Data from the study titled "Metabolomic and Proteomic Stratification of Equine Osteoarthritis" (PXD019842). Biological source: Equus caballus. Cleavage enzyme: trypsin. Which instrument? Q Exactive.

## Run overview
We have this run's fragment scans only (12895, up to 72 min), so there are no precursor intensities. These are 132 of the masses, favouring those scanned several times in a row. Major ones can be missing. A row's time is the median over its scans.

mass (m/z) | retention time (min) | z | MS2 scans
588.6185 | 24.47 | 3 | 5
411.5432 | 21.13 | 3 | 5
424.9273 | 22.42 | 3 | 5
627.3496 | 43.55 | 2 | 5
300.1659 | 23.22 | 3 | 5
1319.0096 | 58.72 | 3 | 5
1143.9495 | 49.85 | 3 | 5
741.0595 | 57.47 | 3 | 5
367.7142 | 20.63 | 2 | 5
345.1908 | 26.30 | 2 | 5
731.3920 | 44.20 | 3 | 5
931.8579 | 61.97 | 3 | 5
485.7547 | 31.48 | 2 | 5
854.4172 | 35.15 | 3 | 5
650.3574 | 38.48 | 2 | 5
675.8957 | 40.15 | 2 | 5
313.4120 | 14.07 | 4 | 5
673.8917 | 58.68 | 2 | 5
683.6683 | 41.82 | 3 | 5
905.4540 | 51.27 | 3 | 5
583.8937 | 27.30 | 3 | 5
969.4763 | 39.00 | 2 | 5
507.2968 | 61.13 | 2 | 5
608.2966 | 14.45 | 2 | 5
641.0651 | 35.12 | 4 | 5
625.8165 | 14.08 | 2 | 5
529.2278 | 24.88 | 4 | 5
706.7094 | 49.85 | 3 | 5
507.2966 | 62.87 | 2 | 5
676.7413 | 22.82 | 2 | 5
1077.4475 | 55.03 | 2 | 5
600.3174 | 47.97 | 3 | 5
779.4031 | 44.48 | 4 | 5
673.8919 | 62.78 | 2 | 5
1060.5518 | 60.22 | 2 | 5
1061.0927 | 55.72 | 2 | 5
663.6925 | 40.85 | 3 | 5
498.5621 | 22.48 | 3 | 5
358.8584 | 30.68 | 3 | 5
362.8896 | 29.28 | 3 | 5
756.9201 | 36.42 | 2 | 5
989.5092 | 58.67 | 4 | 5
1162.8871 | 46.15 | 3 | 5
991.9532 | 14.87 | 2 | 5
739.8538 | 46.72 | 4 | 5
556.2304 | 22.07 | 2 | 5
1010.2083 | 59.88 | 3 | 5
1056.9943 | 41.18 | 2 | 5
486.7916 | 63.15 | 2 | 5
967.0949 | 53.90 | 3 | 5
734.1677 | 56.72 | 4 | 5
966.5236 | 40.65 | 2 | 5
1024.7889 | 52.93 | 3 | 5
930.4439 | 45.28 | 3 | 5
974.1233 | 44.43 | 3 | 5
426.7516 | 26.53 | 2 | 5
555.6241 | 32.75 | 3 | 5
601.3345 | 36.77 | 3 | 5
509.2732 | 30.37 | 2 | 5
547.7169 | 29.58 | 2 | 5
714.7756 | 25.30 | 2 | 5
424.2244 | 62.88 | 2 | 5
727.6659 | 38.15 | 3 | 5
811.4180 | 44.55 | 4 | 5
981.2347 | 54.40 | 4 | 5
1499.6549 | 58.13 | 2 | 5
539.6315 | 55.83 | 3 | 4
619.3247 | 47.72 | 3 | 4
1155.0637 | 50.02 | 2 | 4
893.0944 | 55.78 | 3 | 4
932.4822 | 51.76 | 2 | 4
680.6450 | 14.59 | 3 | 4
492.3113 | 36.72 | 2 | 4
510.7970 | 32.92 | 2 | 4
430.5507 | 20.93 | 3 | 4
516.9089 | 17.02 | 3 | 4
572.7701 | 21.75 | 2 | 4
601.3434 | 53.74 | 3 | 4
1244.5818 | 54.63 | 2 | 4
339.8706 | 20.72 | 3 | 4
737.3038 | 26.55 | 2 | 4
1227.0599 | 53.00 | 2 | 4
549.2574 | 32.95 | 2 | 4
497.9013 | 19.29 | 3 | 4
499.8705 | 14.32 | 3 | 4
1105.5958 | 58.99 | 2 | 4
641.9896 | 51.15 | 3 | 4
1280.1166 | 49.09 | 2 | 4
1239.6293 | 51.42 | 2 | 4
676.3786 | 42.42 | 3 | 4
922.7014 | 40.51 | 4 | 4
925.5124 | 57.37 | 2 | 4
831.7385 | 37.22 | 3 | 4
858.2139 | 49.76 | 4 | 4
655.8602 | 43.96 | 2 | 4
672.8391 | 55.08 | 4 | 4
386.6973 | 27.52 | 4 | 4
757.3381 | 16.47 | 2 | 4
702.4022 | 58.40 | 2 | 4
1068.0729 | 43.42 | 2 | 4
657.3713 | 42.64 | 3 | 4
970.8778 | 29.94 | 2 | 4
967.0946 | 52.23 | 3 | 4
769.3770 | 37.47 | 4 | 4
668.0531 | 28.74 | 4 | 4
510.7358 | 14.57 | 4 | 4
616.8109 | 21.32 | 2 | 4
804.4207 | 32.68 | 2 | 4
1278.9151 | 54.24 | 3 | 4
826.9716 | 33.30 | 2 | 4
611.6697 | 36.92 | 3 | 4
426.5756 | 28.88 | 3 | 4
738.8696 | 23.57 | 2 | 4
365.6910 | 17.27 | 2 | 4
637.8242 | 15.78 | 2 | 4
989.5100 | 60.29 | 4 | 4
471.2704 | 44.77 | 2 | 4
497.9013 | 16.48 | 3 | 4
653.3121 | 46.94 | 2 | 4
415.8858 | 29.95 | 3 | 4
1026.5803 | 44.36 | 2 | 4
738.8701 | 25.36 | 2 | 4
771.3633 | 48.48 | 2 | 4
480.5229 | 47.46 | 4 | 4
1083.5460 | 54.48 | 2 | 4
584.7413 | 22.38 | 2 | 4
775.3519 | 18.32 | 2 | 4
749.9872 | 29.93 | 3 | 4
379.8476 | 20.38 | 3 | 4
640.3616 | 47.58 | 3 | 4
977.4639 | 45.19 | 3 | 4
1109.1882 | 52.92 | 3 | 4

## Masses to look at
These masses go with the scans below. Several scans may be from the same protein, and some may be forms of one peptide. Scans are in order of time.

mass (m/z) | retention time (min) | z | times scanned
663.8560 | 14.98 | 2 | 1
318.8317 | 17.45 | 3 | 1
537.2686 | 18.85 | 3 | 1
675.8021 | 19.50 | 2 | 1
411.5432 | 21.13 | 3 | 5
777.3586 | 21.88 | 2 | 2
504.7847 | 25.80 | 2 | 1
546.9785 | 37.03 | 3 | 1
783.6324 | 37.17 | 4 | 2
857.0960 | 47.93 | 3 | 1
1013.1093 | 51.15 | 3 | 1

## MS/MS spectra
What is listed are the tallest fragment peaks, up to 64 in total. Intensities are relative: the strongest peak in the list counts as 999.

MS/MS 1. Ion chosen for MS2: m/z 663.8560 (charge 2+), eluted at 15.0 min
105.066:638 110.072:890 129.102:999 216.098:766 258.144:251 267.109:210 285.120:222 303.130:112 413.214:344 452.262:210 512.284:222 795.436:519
Top candidate: SQSTKPSVVHEK, probability 0.90
Protein: Calpastatin (CAST, A0A3Q2LD09)
Ion assignments: H immonium (110.072) | y1-18 (129.102) | b2 (216.098) | y2-18 (258.144) | internal HE (267.109) | b3-18 (285.120) | b3 (303.130) | y3 (413.214) | y4 (512.284) | y7 (795.436)

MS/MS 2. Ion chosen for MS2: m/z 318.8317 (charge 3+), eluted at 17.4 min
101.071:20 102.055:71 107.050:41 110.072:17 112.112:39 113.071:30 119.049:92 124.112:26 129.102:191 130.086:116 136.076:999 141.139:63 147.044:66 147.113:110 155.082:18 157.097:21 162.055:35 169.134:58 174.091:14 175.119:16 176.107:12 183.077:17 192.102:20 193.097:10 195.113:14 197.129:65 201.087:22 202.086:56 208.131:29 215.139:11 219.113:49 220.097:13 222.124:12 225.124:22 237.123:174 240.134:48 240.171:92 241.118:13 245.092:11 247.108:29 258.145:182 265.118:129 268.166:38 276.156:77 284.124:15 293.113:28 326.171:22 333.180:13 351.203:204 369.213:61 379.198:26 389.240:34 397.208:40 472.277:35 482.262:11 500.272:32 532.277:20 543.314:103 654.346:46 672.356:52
Top candidate: TYEATLEK, probability 0.95
Protein: Albumin (ALB, P35747)
Ion assignments: E immonium (102.055) | y1-18 (129.102) | y1-17 (130.086) | Y immonium (136.076) | y1 (147.113) | internal EA-18 (183.077) | internal TL-18 (197.129) | internal EA (201.087) | internal TL (215.139) | a2 (237.123) | b2-18 (247.108) | y2-18 (258.145) | b2 (265.118) | y2 (276.156) | internal YE (293.113) | y3 (389.240) | y4-18 (472.277) | y5-18 (543.314) | y6-18 (672.356)

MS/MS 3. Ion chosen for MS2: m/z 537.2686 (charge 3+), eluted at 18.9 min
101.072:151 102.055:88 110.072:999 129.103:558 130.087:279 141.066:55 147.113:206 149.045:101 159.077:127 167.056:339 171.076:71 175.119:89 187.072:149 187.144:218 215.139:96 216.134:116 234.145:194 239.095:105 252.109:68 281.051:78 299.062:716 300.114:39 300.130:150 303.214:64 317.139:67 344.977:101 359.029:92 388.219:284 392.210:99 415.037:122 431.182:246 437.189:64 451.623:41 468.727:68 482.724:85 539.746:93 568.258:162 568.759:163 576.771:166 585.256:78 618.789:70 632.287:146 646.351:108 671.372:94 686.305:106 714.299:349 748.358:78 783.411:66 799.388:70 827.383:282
Top candidate: C(+57.02)RNPGELHNGQISK, probability 0.99
Protein: Complement component 4 binding protein alpha (C4BPA, A0A3Q2HVB6)
Ion assignments: Q immonium (101.072) | E immonium (102.055) | H immonium (110.072) | y1-18 (129.103) | y1-17 (130.087) | y1 (147.113) | internal GE-28 (159.077) | internal GE (187.072) | y2-18 (216.134) | y2 (234.145) | internal HN (252.109) | b2-17 (300.114) | internal NGQ (300.130) | b2 (317.139) | y7^2 (392.210) | b3 (431.182) | internal HNGQ (437.189) | b8^2 (482.724) | b9^2 (539.746) | b10^2 (568.258) | b10^2 M+1 (568.759) | b5 (585.256) | b11^2 (632.287) | y6 (646.351) | a6 (686.305) | b6 (714.299) | y7 (783.411) | a7 (799.388) | b7 (827.383)

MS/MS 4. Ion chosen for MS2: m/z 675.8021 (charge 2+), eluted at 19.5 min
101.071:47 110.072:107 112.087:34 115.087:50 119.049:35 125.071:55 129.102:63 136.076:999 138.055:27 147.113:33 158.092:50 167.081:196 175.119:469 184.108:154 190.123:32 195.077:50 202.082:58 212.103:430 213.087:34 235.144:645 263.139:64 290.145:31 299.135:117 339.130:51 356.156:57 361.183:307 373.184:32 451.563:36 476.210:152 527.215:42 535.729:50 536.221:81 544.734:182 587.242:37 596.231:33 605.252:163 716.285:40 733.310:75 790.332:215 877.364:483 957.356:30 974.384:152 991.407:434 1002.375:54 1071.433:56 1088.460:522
Top candidate: YVPNSGQEDADR, probability 0.99
Protein: Thrombospondin-4 (THBS4, F7E0P3)
Ion assignments: Q immonium (101.071) | R-17 immonium (112.087) | Y immonium (136.076) | y1-17 (158.092) | y1 (175.119) | internal PN-28 (184.108) | internal NS (202.082) | internal PN (212.103) | a2 (235.144) | b2 (263.139) | y2 (290.145) | internal PNS (299.135) | internal PNSG (356.156) | y3 (361.183) | y4 (476.210) | y10-18^2 (535.729) | y10-17^2 (536.221) | y10^2 (544.734) | y5-18 (587.242) | y5 (605.252) | y6-17 (716.285) | y6 (733.310) | y7 (790.332) | y8 (877.364) | y9-17 (974.384) | y9 (991.407) | y10-17 (1071.433) | y10 (1088.460)

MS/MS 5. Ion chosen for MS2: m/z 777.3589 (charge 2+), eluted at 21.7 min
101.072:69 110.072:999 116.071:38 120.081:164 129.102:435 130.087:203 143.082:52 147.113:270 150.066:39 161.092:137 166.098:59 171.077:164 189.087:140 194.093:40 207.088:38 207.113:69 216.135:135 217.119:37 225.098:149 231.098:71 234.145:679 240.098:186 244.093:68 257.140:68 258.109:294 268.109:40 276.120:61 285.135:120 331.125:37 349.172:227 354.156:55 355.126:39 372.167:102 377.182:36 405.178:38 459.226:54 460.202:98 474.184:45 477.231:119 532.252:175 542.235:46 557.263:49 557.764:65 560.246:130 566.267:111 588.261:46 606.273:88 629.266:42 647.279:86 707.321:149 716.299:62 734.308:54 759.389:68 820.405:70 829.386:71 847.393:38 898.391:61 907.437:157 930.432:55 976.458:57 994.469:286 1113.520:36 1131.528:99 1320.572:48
Top candidate: TSSFHSSLTEQDSK, probability 0.99
Protein: Ig-like domain-containing protein (A0A3Q2LJM7)
Ion assignments: Q immonium (101.072) | H immonium (110.072) | F immonium (120.081) | y1-18 (129.102) | y1-17 (130.087) | y1 (147.113) | a2 (161.092) | b2-18 (171.077) | b2 (189.087) | internal HS-18 (207.088) | y2-18 (216.135) | y2-17 (217.119) | internal HS (225.098) | internal TE (231.098) | y2 (234.145) | internal QD (244.093) | internal FH-28 (257.140) | b3-18 (258.109) | b3 (276.120) | internal FH (285.135) | internal QDS (331.125) | y3 (349.172) | internal SFH-18 (354.156) | internal SFH (372.167) | b4-18 (405.178) | y4-17 (460.202) | internal TEQD (474.184) | y4 (477.231) | a5 (532.252) | b5-18 (542.235) | y10-18^2 (557.263) | y10-18^2 M+1 (557.764) | b5 (560.246) | y10^2 (566.267) | y5-18 (588.261) | y5 (606.273) | b6-18 (629.266) | b6 (647.279) | y6 (707.321) | b7-18 (716.299) | b7 (734.308) | y7 (820.405) | b8-18 (829.386) | b8 (847.393) | y8 (907.437) | b9-18 (930.432) | y9-18 (976.458) | y9 (994.469) | y10-18 (1113.520) | y10 (1131.528) | b12 (1320.572)

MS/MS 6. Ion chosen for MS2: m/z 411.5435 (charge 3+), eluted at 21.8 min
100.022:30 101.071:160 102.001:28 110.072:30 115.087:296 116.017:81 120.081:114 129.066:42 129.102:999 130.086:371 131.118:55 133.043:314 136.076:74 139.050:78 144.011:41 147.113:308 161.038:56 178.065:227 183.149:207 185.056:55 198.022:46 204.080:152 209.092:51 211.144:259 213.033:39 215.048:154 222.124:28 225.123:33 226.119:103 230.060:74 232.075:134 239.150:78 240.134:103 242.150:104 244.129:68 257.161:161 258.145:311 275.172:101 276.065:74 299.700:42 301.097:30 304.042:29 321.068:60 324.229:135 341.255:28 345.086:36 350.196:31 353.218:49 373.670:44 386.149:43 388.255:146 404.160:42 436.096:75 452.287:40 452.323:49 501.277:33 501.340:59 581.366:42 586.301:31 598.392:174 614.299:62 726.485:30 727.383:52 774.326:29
Top candidate: AC(+57.02)C(+57.02)DKPLLQK, probability 0.99
Protein: Albumin (ALB, P35747)
Ion assignments: Q immonium (101.071) | y1-18 (129.102) | y1-17 (130.086) | C(cam) immonium (133.043) | y1 (147.113) | a2 (204.080) | b2 (232.075) | y2-18 (257.161) | y2-17 (258.145) | y2 (275.172) | y5^2 (299.700) | internal PLL (324.229) | y3 (388.255) | internal C(+57.02)DK (404.160) | internal C(+57.02)C(+57.02)D (436.096) | internal PLLQ (452.287) | internal KPLL (452.323) | y8^2 (501.277) | y4 (501.340) | y5-17 (581.366) | y5 (598.392) | y6 (726.485)

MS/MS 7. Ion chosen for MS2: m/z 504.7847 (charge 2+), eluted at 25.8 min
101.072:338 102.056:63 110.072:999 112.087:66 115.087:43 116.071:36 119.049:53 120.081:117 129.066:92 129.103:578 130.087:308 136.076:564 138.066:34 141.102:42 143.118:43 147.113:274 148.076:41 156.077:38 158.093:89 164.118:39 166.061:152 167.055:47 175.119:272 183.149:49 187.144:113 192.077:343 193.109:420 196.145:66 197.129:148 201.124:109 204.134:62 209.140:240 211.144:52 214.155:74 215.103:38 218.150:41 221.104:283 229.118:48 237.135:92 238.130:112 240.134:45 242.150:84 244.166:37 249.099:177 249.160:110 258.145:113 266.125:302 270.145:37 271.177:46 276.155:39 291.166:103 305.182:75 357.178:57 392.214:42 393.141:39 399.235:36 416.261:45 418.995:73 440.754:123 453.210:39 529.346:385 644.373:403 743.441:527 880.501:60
Top candidate: (+57.02)-AHVDIQLR, probability 0.85
Protein: Thiol proteinase inhibitor (KNG1, A0A5F5PUE2)
Ion assignments: a1 (101.072) | H immonium (110.072) | R-17 immonium (112.087) | b1 (129.066) | y1-17 (158.093) | y1 (175.119) | a2 (238.130) | b2 (266.125) | y2-17 (271.177) | internal DIQ (357.178) | y3-17 (399.235) | y3 (416.261) | y7^2 (440.754) | y4 (529.346) | y5 (644.373) | y6 (743.441) | y7 (880.501)

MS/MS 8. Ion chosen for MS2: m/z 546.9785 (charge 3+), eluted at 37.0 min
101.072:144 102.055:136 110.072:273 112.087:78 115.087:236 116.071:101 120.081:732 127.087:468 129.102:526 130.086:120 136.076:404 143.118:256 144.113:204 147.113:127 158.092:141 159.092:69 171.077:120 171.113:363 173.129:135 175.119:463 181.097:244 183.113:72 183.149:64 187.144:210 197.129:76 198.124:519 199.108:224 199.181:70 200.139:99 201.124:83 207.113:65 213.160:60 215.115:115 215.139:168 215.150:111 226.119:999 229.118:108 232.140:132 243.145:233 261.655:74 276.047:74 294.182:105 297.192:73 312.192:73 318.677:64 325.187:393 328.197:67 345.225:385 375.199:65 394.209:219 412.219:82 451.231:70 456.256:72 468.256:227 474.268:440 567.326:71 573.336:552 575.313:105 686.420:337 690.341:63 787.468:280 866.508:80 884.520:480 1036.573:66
Top candidate: (+43.01)-KAPQVSTPTLVEIGR, probability 0.55
Protein: Albumin (ALB, P35747), if the peptide is right
Ion assignments: Q immonium (101.072) | E immonium (102.055) | R-17 immonium (112.087) | internal IG-28 (143.118) | a1 (144.113) | y1-17 (158.092) | internal IG (171.113) | y1 (175.119) | internal TP-18 (181.097) | internal TL-28 (187.144) | internal TL-18 (197.129) | internal TP (199.108) | internal VE-28 (201.124) | internal LV (213.160) | y2-17 (215.115) | internal TL (215.139) | a2 (215.150) | b2-17 (226.119) | internal VE (229.118) | y2 (232.140) | b2 (243.145) | internal PTL-18 (294.182) | internal PTL (312.192) | b6-18^2 (318.677) | internal PQV (325.187) | y3-17 (328.197) | y3 (345.225) | internal PQVS (412.219) | b4-17 (451.231) | y4-18 (456.256) | b4 (468.256) | y4 (474.268) | b5 (567.326) | y5 (573.336) | y6 (686.420) | y7 (787.468) | y8-18 (866.508) | y8 (884.520)

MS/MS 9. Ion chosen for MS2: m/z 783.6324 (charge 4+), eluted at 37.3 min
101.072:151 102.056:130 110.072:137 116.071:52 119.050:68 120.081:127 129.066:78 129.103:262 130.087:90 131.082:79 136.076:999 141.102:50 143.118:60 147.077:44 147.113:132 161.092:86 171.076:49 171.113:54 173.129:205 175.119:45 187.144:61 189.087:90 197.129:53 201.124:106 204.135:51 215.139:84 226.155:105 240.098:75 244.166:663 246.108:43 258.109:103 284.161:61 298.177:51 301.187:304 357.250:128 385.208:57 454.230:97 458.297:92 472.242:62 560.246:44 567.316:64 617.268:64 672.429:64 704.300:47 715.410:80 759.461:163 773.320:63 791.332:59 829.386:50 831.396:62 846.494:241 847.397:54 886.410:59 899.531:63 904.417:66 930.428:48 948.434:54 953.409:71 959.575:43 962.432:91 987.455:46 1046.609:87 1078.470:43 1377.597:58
Top candidate: TSSFH(+57.02)SSLTEQDSKDNTYSLSSTLTLPK, probability 0.65; (+57.02)-TSSFHSSLTEQDSKDNTYSLSSTLTLPK, probability 0.05
The site of the modification is ambiguous.
Protein: Ig-like domain-containing protein (A0A3Q2LJM7), if the peptide is right
Ion assignments under the best match: Q immonium (101.072) | E immonium (102.056) | H immonium (110.072) | F immonium (120.081) | y1-18 (129.103) | y1-17 (130.087) | Y immonium (136.076) | y1 (147.113) | a2 (161.092) | b2-18 (171.076) | internal SL-28 (173.129) | internal LT-28 (187.144) | b2 (189.087) | internal LT-18 (197.129) | internal SL (201.124) | internal LT (215.139) | y2-18 (226.155) | y2 (244.166) | b3-18 (258.109) | y3 (357.250) | y4 (458.297) | internal LTEQ (472.242) | b5 (617.268) | y6 (672.429) | b6 (704.300) | y7 (759.461) | b7-18 (773.320) | b7 (791.332) | y8 (846.494) | b8-18 (886.410) | b8 (904.417) | b17-17^2 (953.409) | y9 (959.575) | b9-18 (987.455) | y10 (1046.609) | b12 (1377.597)

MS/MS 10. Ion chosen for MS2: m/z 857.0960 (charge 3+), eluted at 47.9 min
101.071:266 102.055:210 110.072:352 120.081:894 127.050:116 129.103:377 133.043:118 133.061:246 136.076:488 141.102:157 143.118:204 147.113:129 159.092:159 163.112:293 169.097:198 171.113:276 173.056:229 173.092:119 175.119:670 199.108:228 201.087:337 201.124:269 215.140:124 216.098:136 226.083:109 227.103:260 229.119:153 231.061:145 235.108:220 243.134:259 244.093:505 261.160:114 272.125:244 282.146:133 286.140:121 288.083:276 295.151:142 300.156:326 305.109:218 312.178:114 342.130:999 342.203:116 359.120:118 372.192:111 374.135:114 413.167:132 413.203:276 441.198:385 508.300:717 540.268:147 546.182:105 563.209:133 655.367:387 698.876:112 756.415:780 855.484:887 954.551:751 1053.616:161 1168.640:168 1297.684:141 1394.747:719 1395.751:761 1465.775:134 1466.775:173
Top candidate: GDDQFLEVAEAPEDVVVTFPVHR, probability 0.99
Protein: Alpha-1-B glycoprotein (A1BG, F6VJR6)
Ion assignments: Q immonium (101.071) | E immonium (102.055) | H immonium (110.072) | F immonium (120.081) | internal AP-28 (141.102) | internal VA-28 (143.118) | internal AP (169.097) | internal VA (171.113) | b2 (173.056) | internal AE-28 (173.092) | y1 (175.119) | internal PE-28 (199.108) | internal AE (201.087) | internal VT (201.124) | internal LE-28 (215.140) | internal DQ-28 (216.098) | internal PE (227.103) | internal EV (229.119) | internal DD (231.061) | internal LE (243.134) | internal DQ (244.093) | internal FL (261.160) | internal AEA (272.125) | internal EVA-18 (282.146) | b3 (288.083) | y2-17 (295.151) | internal EVA (300.156) | y2 (312.178) | internal PED (342.130) | internal LEV (342.203) | internal DDQ (359.120) | internal APED (413.167) | internal PEDV (441.198) | y4 (508.300) | internal PEDVV (540.268) | b5-17 (546.182) | b5 (563.209) | y5 (655.367) | y6 (756.415) | y7 (855.484) | y8 (954.551) | y9 (1053.616) | y10 (1168.640) | y11 (1297.684) | y12 (1394.747) | y12 M+1 (1395.751) | y13 (1465.775) | y13 M+1 (1466.775)

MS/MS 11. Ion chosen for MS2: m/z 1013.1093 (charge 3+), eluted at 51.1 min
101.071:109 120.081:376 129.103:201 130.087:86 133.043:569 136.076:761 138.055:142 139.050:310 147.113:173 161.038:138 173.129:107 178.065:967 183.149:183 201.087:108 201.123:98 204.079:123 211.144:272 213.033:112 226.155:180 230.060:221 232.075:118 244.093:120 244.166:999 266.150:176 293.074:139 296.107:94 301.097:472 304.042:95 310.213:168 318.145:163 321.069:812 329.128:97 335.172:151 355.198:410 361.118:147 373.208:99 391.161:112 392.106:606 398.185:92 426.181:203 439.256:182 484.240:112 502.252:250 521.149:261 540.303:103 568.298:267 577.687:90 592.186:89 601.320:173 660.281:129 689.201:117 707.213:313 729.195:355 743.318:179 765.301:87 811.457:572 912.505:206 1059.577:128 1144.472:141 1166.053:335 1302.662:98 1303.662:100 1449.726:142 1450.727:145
Top candidate: unidentified

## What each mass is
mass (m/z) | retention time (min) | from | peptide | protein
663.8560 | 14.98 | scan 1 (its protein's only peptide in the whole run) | SQSTKPSVVHEK | CAST (rests on one peptide)
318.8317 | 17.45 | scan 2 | TYEATLEK | ALB
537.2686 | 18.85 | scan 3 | C(+57.02)RNPGELHNGQISK | C4BPA
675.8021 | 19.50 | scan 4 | YVPNSGQEDADR | THBS4
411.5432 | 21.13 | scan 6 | AC(+57.02)C(+57.02)DKPLLQK | ALB
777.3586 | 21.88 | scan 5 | TSSFHSSLTEQDSK | Ig-like domain-containing protein (A0A3Q2LJM7)
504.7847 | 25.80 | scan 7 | (+57.02)-AHVDIQLR | KNG1
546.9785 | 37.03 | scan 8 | (+43.01)-KAPQVSTPTLVEIGR (uncertain) | ALB, if the peptide is right
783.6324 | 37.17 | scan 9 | TSSFH(+57.02)SSLTEQDSKDNTYSLSSTLTLPK (uncertain) | Ig-like domain-containing protein (A0A3Q2LJM7), if the peptide is right
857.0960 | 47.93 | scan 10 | GDDQFLEVAEAPEDVVVTFPVHR | A1BG
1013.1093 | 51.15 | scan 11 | unassigned | -

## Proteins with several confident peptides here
- Scans 2 and 6: 2 peptides of Albumin (ALB, P35747). These scans cover residues 300-309 and 375-382 of its 607 residues. Scan 8 may belong here too.